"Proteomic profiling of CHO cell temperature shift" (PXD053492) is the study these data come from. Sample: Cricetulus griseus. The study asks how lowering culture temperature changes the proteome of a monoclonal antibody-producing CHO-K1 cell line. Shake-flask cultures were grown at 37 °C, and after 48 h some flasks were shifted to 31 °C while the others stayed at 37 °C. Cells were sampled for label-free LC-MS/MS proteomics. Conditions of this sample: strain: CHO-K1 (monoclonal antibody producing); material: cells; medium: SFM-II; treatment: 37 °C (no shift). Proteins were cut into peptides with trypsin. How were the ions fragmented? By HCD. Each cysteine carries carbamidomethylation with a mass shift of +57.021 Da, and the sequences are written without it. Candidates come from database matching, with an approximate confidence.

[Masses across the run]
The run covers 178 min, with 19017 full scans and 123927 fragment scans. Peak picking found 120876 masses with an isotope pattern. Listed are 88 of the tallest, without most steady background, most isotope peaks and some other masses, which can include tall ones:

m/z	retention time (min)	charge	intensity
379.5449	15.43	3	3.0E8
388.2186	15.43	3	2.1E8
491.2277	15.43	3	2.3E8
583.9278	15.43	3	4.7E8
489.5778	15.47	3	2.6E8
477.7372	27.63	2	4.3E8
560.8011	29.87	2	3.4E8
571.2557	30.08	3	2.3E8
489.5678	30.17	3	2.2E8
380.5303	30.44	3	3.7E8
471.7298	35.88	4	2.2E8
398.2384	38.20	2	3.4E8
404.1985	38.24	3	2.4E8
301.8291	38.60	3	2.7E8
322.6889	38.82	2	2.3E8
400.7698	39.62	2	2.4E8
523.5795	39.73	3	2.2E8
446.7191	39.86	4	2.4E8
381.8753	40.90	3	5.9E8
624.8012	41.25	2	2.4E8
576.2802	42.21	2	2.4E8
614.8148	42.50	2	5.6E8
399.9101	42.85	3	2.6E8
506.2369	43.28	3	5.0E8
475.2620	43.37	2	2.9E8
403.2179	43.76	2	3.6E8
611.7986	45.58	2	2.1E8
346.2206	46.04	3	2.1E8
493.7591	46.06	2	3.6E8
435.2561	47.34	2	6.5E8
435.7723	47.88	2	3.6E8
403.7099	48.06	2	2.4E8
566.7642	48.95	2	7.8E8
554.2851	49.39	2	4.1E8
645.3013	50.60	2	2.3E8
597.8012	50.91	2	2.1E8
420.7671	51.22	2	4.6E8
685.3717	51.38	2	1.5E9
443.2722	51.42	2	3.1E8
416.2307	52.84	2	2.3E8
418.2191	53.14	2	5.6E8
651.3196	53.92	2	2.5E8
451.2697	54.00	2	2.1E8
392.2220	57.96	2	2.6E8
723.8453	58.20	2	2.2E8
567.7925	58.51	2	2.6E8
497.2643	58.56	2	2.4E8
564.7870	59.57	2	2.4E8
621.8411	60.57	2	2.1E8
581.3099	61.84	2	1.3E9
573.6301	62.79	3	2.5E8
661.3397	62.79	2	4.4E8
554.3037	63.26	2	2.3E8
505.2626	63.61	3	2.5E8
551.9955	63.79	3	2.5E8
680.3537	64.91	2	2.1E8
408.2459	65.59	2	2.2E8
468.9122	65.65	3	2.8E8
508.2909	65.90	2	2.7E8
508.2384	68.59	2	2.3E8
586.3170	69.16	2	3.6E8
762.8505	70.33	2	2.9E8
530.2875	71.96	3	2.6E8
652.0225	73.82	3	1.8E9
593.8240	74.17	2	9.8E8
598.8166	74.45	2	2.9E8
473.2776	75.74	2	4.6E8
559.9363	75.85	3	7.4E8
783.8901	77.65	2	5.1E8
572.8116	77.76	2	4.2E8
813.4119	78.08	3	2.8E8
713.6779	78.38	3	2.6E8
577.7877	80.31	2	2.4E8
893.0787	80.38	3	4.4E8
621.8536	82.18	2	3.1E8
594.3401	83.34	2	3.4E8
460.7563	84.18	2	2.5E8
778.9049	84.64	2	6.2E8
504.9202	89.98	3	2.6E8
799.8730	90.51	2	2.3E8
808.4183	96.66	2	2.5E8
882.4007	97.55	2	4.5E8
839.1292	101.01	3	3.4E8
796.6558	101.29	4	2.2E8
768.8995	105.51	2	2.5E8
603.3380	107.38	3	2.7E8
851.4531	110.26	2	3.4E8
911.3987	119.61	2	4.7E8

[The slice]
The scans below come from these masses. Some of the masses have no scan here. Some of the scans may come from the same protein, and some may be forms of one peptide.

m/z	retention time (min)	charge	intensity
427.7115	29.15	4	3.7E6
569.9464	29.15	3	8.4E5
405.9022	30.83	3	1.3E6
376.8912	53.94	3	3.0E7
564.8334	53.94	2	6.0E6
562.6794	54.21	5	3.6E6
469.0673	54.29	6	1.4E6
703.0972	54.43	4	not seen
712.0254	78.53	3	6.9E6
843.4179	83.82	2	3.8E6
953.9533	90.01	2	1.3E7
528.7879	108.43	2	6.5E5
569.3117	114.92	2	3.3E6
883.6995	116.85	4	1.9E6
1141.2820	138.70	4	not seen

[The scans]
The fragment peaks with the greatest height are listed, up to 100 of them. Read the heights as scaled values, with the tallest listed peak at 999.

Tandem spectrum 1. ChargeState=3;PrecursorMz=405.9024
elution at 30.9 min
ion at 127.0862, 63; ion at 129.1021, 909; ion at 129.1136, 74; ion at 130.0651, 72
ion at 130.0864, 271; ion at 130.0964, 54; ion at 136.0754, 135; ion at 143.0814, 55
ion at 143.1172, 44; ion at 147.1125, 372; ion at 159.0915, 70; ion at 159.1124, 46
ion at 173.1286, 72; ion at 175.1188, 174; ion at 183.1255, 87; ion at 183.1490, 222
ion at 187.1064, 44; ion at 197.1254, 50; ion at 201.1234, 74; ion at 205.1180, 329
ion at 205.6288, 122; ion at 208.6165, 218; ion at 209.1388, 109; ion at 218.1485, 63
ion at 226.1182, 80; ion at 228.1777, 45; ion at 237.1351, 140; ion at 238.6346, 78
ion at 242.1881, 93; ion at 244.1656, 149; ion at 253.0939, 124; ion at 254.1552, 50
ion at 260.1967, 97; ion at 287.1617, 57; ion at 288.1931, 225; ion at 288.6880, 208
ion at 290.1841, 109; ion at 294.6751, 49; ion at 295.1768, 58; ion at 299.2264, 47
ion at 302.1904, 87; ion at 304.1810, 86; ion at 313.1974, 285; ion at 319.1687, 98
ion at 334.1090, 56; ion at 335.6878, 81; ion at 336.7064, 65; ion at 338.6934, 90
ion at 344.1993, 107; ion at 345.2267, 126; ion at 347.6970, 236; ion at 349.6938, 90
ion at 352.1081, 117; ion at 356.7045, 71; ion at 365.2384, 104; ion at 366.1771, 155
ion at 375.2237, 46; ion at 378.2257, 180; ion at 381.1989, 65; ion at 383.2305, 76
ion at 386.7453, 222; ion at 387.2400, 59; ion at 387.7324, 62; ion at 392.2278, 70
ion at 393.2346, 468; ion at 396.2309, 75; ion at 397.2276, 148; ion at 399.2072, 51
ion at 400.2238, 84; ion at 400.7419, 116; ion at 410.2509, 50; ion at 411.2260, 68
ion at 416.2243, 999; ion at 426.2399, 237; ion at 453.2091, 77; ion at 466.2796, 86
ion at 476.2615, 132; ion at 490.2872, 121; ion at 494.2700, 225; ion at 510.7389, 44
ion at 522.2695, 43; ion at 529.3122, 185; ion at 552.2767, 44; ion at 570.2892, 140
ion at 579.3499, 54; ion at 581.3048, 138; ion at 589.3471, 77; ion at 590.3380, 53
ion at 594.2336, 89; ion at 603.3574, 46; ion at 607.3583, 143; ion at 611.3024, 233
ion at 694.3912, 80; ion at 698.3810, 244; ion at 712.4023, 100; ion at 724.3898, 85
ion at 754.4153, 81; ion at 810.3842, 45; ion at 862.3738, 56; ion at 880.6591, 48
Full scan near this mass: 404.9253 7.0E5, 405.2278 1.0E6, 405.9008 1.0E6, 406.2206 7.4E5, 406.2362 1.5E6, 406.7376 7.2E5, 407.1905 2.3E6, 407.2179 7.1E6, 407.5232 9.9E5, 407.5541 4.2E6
Best hit: HVKPPQLPSGR
Probability correct: 99%
Other contenders: none
Source protein: Epoxide hydrolase (LOC100758590, A0A8C2QP60)
Identified fragments: y1 (175.12), y3 (319.17), y4 (416.22), y4^2 (208.62), y5 (529.31), y7 (754.42), y8^2 (426.24), y9^2 (490.29), b2 (237.14), b6^2 (344.20), b7^2 (400.74), b6-17^2 (335.69), b7-17^2 (392.23), a2 (209.14), precursor-17^3 (400.22), Imm-R (129.11)

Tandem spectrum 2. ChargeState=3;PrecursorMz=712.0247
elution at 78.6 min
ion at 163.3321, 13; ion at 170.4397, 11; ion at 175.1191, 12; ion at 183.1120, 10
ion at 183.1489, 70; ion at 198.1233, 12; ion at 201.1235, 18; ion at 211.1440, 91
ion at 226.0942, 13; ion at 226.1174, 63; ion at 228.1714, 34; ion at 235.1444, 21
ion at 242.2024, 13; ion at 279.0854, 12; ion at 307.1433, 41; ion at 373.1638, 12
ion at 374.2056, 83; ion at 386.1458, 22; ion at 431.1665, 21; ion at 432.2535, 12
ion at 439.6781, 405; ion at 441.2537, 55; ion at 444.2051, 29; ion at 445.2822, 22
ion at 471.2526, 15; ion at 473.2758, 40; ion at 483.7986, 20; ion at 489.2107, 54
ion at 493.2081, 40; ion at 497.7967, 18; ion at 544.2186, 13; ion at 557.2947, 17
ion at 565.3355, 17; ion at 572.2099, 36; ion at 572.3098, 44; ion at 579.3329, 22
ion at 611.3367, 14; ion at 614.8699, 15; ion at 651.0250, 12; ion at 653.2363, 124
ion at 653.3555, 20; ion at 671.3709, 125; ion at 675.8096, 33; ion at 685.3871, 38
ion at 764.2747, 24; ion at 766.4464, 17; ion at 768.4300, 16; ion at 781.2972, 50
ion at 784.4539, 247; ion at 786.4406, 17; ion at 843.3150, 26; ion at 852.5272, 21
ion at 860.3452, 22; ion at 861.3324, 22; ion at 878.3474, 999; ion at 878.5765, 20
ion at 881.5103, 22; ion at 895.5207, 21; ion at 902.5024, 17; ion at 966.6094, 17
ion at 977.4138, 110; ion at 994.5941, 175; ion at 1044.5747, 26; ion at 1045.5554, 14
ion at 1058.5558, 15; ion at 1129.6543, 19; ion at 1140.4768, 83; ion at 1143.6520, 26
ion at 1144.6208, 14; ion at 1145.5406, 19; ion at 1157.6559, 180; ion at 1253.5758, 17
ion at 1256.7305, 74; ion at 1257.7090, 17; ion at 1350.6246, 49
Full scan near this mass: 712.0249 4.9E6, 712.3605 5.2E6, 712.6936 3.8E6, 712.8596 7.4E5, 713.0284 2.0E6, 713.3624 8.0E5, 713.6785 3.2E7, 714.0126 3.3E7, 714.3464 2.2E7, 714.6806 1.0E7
Best hit: VKAGDTVIPLYVPQCGECK
Probability correct: 99%
Other contenders: none
Source protein: S-(hydroxymethyl)glutathione dehydrogenase (Adh5, A0A061ILB4)
Identified fragments: y2 (307.14), y4 (493.21), y5 (653.24), y6 (781.30), y7 (878.35), y7^2 (439.68), y8 (977.41), y8^2 (489.21), y9 (1140.48), y10 (1253.58), y11 (1350.62), y11^2 (675.81), b2 (228.17), b5 (471.25), b6 (572.31), b7 (671.37), b8 (784.45), b9 (881.51), b9^2 (441.25), b10 (994.59), b10^2 (497.80), b11 (1157.66), b11^2 (579.33), b12 (1256.73), y6-17 (764.27), y7-18 (860.35), y7-17 (861.33), y7-17^2 (431.17), b2-17 (211.14), b7-18 (653.36), b8-18 (766.45), b9-18^2 (432.25), a11 (1129.65), int. TV-18 (183.11), int. PQ-28 (198.12), int. TV (201.12), int. PQ (226.12), int. PLY (374.21), int. PQC (386.15), int. PLYV (473.28), int. PQCGE (572.21)

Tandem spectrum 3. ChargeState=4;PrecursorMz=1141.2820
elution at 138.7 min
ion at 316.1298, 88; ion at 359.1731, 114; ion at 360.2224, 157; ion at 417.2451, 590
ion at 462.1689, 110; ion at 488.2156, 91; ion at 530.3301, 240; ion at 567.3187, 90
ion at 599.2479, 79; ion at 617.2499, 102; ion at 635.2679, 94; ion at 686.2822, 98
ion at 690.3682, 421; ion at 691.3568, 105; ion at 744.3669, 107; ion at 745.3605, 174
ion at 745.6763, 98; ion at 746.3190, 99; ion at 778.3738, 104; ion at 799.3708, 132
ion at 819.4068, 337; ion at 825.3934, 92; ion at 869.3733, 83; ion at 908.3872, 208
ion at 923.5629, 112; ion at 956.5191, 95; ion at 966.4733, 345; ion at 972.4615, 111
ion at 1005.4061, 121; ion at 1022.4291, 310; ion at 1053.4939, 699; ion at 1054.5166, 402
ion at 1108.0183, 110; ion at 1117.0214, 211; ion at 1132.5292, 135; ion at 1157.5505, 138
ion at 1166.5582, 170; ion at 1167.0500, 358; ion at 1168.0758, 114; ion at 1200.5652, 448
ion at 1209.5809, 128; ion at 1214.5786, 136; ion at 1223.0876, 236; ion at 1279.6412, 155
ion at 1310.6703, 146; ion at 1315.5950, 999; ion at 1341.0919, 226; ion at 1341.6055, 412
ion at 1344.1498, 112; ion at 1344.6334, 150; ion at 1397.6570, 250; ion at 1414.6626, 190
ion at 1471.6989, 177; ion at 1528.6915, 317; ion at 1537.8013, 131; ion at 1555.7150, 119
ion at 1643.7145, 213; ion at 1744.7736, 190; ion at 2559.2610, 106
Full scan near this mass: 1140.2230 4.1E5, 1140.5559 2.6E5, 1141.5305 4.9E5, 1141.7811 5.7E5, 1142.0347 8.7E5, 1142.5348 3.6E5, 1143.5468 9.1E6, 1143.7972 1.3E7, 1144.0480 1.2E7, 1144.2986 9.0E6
Best hit: EFGATECINPQEFNKPIQEVLIEMTDGGVDFSFECIGNVK
Probability correct: 99%
Other contenders: none
Source protein: S-(hydroxymethyl)glutathione dehydrogenase (Adh5, A0A061ILB4)
Identified fragments: y3 (360.22), y4 (417.25), y5 (530.33), y6 (690.37), y7 (819.41), y8 (966.47), y9 (1053.49), y10 (1200.57), y11 (1315.60), y12 (1414.66), y13 (1471.70), y14 (1528.69), y15 (1643.71), y16 (1744.77), b6 (635.27), b8 (908.39), b9 (1022.43), b19^2 (1117.02), b20^2 (1166.56), b21^2 (1223.09), b22^2 (1279.64), b23^2 (1344.15), y12-17 (1397.66), b3-18 (316.13), b5-18 (488.22), b6-18 (617.25), b9-17 (1005.41), b19-18^2 (1108.02), b20-18^2 (1157.55), b21-17^2 (1214.58), int. ATEC (462.17), int. PQEFNK (744.37), b20^2 M+1 (1167.05)

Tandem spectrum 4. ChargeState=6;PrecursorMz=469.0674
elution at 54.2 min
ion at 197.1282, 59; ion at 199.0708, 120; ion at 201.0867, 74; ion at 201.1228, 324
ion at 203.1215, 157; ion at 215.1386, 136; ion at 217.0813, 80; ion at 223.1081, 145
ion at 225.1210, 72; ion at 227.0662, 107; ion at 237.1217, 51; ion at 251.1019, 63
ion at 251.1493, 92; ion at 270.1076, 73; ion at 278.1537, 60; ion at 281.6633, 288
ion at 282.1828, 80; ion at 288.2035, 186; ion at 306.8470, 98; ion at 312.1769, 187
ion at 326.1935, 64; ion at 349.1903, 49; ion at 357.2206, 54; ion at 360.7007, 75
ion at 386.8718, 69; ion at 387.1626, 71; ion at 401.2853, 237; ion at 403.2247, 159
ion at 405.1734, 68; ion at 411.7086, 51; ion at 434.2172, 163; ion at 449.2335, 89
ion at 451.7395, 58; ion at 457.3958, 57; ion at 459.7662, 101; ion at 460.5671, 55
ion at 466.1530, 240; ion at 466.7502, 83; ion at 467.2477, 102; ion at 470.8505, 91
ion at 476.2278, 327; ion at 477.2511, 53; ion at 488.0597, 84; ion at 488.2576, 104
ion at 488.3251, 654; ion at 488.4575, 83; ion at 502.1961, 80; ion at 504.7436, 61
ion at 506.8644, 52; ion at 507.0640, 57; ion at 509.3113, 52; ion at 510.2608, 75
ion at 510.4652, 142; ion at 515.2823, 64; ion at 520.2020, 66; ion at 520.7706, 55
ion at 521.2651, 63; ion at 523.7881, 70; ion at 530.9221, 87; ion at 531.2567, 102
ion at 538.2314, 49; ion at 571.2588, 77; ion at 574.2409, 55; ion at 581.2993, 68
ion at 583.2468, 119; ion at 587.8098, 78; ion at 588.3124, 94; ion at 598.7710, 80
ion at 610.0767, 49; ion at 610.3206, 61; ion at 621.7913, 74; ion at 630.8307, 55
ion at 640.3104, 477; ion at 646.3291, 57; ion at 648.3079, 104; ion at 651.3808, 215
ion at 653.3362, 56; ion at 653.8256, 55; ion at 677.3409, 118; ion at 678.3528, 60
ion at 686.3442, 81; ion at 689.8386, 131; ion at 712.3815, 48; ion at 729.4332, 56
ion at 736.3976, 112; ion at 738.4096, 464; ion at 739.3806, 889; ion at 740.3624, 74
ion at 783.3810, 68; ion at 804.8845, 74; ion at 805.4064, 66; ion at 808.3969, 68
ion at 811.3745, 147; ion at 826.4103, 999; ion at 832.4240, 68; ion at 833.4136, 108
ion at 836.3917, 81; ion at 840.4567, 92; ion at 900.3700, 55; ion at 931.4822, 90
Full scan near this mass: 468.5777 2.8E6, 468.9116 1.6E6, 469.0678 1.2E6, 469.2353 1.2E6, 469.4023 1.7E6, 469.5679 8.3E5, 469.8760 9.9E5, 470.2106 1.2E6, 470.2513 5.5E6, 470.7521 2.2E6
Best hit: EDESIRPFKVETSDEEIKDLHHR
Probability correct: 99%
Other contenders: none
Source protein: Epoxide hydrolase (LOC100758590, A0A8C2QP60)
Identified fragments: y2 (312.18), y3 (449.23), y3^2 (225.12), y4^2 (281.66), y5 (677.34), y6^2 (403.22), y7^2 (459.77), y7^3 (306.85), y10^2 (646.33), y11^2 (689.84), y12^2 (740.36), y13^2 (804.88), b5 (574.24), b21^3 (833.41), y8-18^2 (515.28), b2-18 (227.07), a2 (217.08)

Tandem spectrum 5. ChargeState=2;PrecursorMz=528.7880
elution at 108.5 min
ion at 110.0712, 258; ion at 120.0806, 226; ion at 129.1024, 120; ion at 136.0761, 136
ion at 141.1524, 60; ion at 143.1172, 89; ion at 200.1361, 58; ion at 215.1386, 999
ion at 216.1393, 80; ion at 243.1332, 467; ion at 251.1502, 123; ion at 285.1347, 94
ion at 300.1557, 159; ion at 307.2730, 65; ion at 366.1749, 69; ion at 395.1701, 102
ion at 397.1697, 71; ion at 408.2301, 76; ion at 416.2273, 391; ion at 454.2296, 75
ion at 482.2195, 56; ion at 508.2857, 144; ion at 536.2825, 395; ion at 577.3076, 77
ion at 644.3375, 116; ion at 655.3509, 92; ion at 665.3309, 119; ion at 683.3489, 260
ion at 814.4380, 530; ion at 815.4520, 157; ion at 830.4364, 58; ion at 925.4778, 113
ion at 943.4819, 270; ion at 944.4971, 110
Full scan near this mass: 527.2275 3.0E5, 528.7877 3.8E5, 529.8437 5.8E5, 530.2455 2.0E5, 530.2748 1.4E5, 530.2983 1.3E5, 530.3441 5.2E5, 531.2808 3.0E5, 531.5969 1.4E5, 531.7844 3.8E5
Best hit: IEGLDIHFI
Probability correct: 99%
Other contenders: none
Source protein: Epoxide hydrolase (LOC100758590, A0A8C2QP60)
Identified fragments: y3 (416.23), y5 (644.34), y7 (814.44), y8 (943.48), b2 (243.13), b3 (300.16), b8 (925.48), b8-18^2 (454.23), a2 (215.14), int. IH (251.15), int. HF (285.13), int. DIH (366.17), Imm-H (110.07), Imm-F (120.08)

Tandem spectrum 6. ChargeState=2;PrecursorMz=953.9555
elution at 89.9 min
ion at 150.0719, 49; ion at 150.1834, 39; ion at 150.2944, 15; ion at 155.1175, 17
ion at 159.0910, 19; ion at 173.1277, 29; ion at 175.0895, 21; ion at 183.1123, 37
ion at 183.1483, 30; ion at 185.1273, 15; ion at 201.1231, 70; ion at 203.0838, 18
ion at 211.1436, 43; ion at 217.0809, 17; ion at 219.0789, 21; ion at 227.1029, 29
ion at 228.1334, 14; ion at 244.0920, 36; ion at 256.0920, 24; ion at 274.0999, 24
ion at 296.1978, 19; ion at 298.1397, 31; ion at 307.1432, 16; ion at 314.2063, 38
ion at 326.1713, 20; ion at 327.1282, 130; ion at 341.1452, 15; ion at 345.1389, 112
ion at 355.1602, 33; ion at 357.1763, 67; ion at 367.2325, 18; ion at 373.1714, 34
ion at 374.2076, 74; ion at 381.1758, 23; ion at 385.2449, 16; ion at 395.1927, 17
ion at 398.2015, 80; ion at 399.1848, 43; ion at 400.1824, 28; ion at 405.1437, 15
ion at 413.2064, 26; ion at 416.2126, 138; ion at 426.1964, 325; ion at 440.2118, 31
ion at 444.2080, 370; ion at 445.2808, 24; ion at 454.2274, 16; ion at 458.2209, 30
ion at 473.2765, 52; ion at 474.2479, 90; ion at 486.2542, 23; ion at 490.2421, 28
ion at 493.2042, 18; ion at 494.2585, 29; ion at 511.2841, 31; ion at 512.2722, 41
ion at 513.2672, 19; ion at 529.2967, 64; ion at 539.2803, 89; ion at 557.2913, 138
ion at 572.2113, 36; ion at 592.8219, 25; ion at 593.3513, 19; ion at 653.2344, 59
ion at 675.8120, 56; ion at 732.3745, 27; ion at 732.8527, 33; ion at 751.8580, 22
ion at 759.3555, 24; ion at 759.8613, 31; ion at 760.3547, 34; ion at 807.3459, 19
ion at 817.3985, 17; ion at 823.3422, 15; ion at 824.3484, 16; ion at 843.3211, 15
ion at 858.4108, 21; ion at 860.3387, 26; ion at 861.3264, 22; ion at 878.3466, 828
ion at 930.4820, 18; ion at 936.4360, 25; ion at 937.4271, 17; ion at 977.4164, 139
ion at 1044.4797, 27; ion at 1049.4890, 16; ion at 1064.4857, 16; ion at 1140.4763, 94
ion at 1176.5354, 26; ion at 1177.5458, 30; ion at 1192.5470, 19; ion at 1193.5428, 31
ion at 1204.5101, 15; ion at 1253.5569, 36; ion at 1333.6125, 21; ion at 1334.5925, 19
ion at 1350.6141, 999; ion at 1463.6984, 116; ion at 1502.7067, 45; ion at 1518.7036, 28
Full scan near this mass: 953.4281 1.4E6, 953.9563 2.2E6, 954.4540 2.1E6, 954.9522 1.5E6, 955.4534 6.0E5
Against scan 2, this peptide measures about 227.16 Da lighter. Shared peaks include that scan's y4, y5, y7, y8, y9, y10, y11 and y11^2. Moved by the same mass: scan 2's b5 to 244.09 (b3 here), b7 to 444.21 (b5 here), b8 to 557.29 (b6 here), b11 to 930.48 (b9 here).
Best hit: AGDTVIPLYVPQCGECK
Probability correct: 99%
Other contenders: none
Source protein: S-(hydroxymethyl)glutathione dehydrogenase (Adh5, A0A061ILB4)
Identified fragments: y2 (307.14), y4 (493.20), y5 (653.23), y7 (878.35), y8 (977.42), y9 (1140.48), y10 (1253.56), y11 (1350.61), y11^2 (675.81), y12 (1463.70), b3 (244.09), b4 (345.14), b5 (444.21), b6 (557.29), b9 (930.48), y7-18 (860.34), y7-17 (861.33), b4-18 (327.13), b5-18 (426.20), b6-18 (539.28), a5 (416.21), a6 (529.30), int. TV-28 (173.13), int. TV-18 (183.11), int. IP-28 (183.15), int. TV (201.12), int. IP (211.14), int. DT (217.08), int. GDT-18 (256.09), int. GDT (274.10), int. TVI-18 (296.20), int. TVI (314.21), int. GDTV (373.17), int. PLY (374.21), int. PLYV (473.28), int. PQCGE (572.21)
Probably mixed in: AMADPEVQQIMSDPAM[+15.9949]R/2 at m/z 953.43, with b2 (203.08), y4 (490.24), y7 (823.34), y9 (1064.49), y10 (1192.55)

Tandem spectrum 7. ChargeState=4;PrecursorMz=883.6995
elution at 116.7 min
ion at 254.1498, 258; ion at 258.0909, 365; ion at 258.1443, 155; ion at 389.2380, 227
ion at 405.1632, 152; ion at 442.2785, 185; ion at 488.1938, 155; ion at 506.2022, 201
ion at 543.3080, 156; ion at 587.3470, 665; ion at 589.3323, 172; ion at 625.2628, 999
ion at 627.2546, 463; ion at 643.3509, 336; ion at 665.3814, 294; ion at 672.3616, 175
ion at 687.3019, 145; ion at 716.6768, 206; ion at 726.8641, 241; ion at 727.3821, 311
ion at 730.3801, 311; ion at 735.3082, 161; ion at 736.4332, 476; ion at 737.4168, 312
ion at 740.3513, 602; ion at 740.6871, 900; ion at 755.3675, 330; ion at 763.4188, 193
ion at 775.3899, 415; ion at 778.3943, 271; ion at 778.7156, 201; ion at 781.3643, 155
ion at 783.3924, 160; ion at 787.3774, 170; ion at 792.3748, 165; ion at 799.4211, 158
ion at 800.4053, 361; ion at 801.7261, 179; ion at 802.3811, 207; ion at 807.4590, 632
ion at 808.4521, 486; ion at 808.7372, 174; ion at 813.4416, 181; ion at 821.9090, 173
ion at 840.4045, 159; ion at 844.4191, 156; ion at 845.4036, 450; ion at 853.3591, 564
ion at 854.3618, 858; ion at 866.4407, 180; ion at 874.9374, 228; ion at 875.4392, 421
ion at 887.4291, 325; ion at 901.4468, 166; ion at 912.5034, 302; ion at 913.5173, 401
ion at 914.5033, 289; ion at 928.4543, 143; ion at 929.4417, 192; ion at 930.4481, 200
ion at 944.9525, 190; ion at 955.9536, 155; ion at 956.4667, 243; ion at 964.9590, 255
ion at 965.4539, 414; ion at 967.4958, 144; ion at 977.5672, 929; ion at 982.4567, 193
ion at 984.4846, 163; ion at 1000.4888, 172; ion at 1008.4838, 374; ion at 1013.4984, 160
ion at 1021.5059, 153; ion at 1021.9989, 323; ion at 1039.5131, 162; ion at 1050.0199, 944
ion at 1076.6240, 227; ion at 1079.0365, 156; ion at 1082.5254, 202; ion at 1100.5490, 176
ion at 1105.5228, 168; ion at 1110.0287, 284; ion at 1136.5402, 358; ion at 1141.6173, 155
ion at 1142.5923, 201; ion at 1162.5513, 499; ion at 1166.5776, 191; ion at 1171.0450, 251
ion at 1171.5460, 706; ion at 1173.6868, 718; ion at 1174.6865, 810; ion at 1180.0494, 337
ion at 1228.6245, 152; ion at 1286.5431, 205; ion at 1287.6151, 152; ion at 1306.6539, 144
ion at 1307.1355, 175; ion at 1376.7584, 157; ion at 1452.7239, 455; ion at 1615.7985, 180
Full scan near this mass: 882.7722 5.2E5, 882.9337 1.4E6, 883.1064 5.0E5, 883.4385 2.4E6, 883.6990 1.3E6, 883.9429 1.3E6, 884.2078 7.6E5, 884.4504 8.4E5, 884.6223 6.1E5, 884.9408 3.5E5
Best hit: ESGYLHIQATKPDTVGCALNDSPVGLAAYILEK via the M+1 peak
Probability correct: 60%
Other contenders: ESGYLHIQATKPDTVGCALN[+0.9840]DSPVGLAAYILEK [25%]
Source protein: Epoxide hydrolase (LOC100758590, A0A8C2QP60)
Identified fragments, taking the likeliest candidate: y3 (389.24), y5 (665.38), y6 (736.43), y7 (807.46), y9 (977.57), y10 (1076.62), y11 (1173.69), y11^2 (587.35), b6 (687.30), b7 (800.41), b8 (928.45), b10 (1100.55), b11 (1228.62), b17^2 (929.44), b18^2 (964.96), b19^2 (1021.51), y2-18 (258.14), b9-17 (982.46), b10-18 (1082.53), b18-18^2 (955.95), b18-17^2 (956.47), b22-17^2 (1171.05), int. PVG (254.15), b18^2 M+1 (965.45), b19^2 M+1 (1022.00), b22-17^2 M+1 (1171.55), y11 M+1 (1174.69)

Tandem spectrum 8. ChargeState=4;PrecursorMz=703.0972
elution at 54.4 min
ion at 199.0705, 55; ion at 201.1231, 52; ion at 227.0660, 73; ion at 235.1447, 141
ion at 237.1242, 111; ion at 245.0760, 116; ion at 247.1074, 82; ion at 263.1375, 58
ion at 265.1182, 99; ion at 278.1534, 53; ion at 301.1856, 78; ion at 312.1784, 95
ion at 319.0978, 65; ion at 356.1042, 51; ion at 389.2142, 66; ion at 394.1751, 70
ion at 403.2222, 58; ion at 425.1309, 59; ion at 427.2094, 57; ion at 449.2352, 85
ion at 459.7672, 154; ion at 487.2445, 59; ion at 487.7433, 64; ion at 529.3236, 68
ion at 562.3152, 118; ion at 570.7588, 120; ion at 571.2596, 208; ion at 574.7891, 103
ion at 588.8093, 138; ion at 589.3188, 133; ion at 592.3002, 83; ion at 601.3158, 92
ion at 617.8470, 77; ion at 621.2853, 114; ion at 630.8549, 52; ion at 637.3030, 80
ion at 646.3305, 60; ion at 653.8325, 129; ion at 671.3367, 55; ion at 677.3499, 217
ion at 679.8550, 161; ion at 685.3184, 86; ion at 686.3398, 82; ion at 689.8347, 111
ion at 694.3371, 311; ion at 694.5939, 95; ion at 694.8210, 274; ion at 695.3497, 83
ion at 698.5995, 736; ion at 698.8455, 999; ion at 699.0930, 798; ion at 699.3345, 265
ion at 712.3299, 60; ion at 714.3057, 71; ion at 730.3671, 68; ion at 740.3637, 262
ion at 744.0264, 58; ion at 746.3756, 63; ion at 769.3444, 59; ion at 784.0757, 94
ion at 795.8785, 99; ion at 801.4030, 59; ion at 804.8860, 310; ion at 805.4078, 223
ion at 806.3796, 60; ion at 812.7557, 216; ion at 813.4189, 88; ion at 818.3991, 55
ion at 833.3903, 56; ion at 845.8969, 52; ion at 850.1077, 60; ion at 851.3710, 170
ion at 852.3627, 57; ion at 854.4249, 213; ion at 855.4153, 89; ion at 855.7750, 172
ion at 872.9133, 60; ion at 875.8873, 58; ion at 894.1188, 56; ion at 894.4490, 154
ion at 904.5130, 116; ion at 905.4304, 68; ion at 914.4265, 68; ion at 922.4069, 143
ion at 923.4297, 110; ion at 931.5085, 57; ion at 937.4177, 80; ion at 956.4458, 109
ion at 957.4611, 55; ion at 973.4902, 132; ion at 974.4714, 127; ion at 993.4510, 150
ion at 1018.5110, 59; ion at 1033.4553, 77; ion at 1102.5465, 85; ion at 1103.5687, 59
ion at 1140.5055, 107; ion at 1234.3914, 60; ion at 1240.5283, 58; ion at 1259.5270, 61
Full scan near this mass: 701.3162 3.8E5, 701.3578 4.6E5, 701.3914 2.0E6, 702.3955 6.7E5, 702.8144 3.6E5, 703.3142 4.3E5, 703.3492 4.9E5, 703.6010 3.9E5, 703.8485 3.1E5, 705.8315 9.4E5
The same neutral mass as scan 4, at another charge and at about the same time. Shared peaks include that scan's y3, y5, y6^2, y7^2, y10^2, y11^2, y12^2 and y13^2.
Best hit: EDESIRPFKVETSDEEIKDLHHR
Probability correct: 99%
Other contenders: none
Source protein: Epoxide hydrolase (LOC100758590, A0A8C2QP60)
Identified fragments: y2 (312.18), y3 (449.24), y4 (562.32), y5 (677.35), y6^2 (403.22), y7^2 (459.77), y9^2 (588.81), y10^2 (646.33), y11^2 (689.83), y12^2 (740.36), y13^2 (804.89), y14^2 (854.42), y20^3 (812.76), y21^3 (855.78), y22^3 (894.12), b2 (245.08), b8 (974.47), b9 (1102.55), b10^2 (601.32), b21^3 (833.39), y13-18^2 (795.88), y14-17^2 (845.90), b2-18 (227.07), b3-18 (356.10), b6-18 (712.33), b8-18 (956.45), b10-18^2 (592.30), b15-18^2 (872.91), b16-18^2 (937.42), precursor-18^4 (698.60), precursor-17^4 (698.85), int. SI (201.12), int. RPFK (529.32), precursor-17^4 M+1 (699.09), y22^3 M+1 (894.45)

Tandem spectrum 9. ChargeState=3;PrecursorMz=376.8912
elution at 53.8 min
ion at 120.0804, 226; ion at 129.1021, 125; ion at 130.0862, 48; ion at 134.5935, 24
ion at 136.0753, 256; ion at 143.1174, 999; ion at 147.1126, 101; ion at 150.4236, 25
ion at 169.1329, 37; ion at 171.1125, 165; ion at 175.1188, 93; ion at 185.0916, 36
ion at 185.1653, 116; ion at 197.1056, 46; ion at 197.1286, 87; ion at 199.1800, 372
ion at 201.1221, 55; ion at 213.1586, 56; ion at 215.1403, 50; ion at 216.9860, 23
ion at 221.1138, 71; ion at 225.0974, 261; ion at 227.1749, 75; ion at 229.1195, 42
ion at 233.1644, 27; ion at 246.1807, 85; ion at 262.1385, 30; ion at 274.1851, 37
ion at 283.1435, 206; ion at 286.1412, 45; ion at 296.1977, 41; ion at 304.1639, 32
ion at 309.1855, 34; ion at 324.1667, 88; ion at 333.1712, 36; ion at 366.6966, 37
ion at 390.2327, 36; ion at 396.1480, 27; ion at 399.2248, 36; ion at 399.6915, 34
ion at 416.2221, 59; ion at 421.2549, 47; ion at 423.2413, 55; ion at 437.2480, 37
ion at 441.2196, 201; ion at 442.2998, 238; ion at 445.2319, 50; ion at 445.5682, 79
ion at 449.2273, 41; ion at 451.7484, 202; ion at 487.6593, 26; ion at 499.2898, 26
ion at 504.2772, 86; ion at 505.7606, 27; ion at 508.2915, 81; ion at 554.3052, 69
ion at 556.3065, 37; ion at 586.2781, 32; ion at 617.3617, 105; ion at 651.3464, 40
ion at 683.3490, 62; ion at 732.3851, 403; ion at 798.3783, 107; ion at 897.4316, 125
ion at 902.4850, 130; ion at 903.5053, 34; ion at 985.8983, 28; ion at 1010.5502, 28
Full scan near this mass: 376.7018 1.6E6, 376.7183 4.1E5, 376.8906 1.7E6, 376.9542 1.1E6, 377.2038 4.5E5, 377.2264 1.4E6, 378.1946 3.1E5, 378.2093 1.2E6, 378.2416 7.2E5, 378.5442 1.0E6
Best hit: IIGIDINKDK
Probability correct: 99%
Other contenders: none
Source protein: S-(hydroxymethyl)glutathione dehydrogenase (Adh5, A0A061ILB4)
Identified fragments: y1 (147.11), y2 (262.14), y3 (390.23), y4 (504.28), y5 (617.36), y5^2 (309.19), y6 (732.39), y6^2 (366.70), y7^2 (423.24), y8 (902.49), y8^2 (451.75), y9^2 (508.29), b2 (227.17), y1-18 (129.10), y1-17 (130.09), y9-18^2 (499.29), a2 (199.18), int. GID (286.14), int. IGID (399.22)

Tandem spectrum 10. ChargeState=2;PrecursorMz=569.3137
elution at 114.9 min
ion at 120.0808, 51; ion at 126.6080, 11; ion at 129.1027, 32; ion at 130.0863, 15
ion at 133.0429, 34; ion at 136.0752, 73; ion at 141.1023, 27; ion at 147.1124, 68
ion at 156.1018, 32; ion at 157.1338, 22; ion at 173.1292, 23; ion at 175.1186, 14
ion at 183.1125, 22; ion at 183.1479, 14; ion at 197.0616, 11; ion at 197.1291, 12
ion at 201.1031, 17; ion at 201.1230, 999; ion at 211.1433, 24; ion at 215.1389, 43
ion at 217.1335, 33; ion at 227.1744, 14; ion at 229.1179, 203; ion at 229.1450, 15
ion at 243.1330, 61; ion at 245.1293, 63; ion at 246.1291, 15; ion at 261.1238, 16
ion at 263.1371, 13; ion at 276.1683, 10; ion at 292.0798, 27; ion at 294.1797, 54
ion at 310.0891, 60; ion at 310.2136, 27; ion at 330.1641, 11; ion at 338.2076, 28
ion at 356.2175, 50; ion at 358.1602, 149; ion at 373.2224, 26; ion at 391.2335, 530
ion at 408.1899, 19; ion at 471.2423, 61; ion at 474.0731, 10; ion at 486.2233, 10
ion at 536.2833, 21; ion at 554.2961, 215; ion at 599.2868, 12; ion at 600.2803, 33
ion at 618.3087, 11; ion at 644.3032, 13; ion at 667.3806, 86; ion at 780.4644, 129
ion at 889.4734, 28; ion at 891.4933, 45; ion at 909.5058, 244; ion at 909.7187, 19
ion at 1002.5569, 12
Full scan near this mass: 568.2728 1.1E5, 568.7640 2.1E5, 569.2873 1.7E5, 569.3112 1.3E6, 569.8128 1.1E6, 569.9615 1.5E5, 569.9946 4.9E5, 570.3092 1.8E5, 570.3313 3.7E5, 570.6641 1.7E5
Best hit: DIELLYPFK
Probability correct: 99%
Other contenders: none
Source protein: Epoxide hydrolase (LOC100758590, A0A8C2QP60)
Identified fragments: y1 (147.11), y2 (294.18), y3 (391.23), y4 (554.30), y5 (667.38), y6 (780.46), y7 (909.51), b2 (229.12), b3 (358.16), b4 (471.24), y1-18 (129.10), y1-17 (130.09), y2-18 (276.17), y3-18 (373.22), y4-18 (536.28), y7-18 (891.49), a2 (201.12), a3 (330.16), int. IE-28 (215.14), int. PF-28 (217.13), int. LL (227.17), int. IE (243.13), int. PF (245.13), int. YP (261.12), int. IEL-18 (338.21), int. IEL (356.22), int. YPF (408.19), Imm-F (120.08), Imm-Y (136.08)

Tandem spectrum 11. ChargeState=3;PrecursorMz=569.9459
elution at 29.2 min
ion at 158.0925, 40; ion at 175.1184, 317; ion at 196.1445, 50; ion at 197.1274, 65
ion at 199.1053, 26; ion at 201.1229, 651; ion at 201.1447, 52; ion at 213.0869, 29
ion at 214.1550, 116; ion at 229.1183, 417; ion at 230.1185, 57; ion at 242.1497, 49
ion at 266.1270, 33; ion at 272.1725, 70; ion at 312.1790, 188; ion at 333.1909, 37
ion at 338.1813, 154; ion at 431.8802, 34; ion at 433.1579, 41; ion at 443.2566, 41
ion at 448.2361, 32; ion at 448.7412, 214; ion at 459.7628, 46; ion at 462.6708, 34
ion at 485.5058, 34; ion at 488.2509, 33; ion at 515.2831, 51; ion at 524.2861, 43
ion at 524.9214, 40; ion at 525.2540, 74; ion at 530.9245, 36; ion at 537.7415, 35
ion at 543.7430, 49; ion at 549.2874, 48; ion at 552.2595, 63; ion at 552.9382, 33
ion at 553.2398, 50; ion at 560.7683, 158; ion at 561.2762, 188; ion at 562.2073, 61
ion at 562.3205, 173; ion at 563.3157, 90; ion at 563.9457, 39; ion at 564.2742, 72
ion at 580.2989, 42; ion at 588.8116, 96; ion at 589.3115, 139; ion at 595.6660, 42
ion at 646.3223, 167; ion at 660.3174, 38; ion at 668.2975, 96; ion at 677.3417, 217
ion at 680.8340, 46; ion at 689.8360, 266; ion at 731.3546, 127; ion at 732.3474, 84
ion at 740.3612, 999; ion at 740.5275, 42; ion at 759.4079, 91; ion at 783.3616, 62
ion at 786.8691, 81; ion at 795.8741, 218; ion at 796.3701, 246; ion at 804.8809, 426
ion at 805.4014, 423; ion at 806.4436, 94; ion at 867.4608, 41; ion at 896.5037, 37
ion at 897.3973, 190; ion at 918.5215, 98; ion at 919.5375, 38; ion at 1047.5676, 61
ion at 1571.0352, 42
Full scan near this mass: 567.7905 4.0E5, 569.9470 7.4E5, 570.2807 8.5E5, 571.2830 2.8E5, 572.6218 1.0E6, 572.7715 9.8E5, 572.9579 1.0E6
Relative to scan 8, the neutral mass is about 1101.54 Da lighter. Shared peaks include scan 8's y4, y5, y7^2, y9^2, y10^2, y11^2, y12^2 and y13^2.
Best hit: VETSDEEIKDLHHR
Probability correct: 99%
Other contenders: none
Source protein: Epoxide hydrolase (LOC100758590, A0A8C2QP60)
Identified fragments: y1 (175.12), y2 (312.18), y4 (562.32), y5 (677.34), y7 (918.52), y7^2 (459.76), y8 (1047.57), y8^2 (524.29), y9^2 (588.81), y10^2 (646.32), y11^2 (689.84), y12^2 (740.36), y13^2 (804.88), b2 (229.12), y1-17 (158.09), y5-17 (660.32), y8-18^2 (515.28), y9-17^2 (580.30), y11-18^2 (680.83), y12-18^2 (731.35), y13-18^2 (795.87), y13-17^2 (796.37), a2 (201.12), precursor-18^3 (563.95), precursor-17^3 (564.27), int. ETSD (433.16), y9^2 M+1 (589.31)

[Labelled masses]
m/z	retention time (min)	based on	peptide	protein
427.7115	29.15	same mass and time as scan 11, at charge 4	VETSDEEIKDLHHR	Epoxide hydrolase (A0A8C2QP60)
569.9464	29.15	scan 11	VETSDEEIKDLHHR	Epoxide hydrolase (A0A8C2QP60)
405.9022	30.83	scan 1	HVKPPQLPSGR	Epoxide hydrolase (A0A8C2QP60)
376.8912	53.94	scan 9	IIGIDINKDK	Adh5
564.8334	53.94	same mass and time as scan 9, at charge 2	IIGIDINKDK	Adh5
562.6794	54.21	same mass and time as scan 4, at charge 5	EDESIRPFKVETSDEEIKDLHHR	Epoxide hydrolase (A0A8C2QP60)
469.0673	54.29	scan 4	EDESIRPFKVETSDEEIKDLHHR	Epoxide hydrolase (A0A8C2QP60)
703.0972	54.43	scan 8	EDESIRPFKVETSDEEIKDLHHR	Epoxide hydrolase (A0A8C2QP60)
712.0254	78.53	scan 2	VKAGDTVIPLYVPQCGECK	Adh5
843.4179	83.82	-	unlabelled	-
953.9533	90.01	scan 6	AGDTVIPLYVPQCGECK	Adh5
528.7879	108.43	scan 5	IEGLDIHFI	Epoxide hydrolase (A0A8C2QP60)
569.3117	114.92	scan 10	DIELLYPFK	Epoxide hydrolase (A0A8C2QP60)
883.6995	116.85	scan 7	ESGYLHIQATKPDTVGCALNDSPVGLAAYILEK via the M+1 peak (uncertain)	Epoxide hydrolase (A0A8C2QP60)
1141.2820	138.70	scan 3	EFGATECINPQEFNKPIQEVLIEMTDGGVDFSFECIGNVK	Adh5

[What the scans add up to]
- Scans 1, 4, 5, 7, 8, 10 and 11: 6 peptides of Epoxide hydrolase (LOC100758590, A0A8C2QP60). These scans cover residues 44-66, 120-139, 278-286 and 296-328 of its 455 residues.
- Scans 2, 3, 6 and 9: 4 peptides of S-(hydroxymethyl)glutathione dehydrogenase (Adh5, A0A061ILB4). These scans cover residues 83-101, 219-228 and 234-273 of its 374 residues.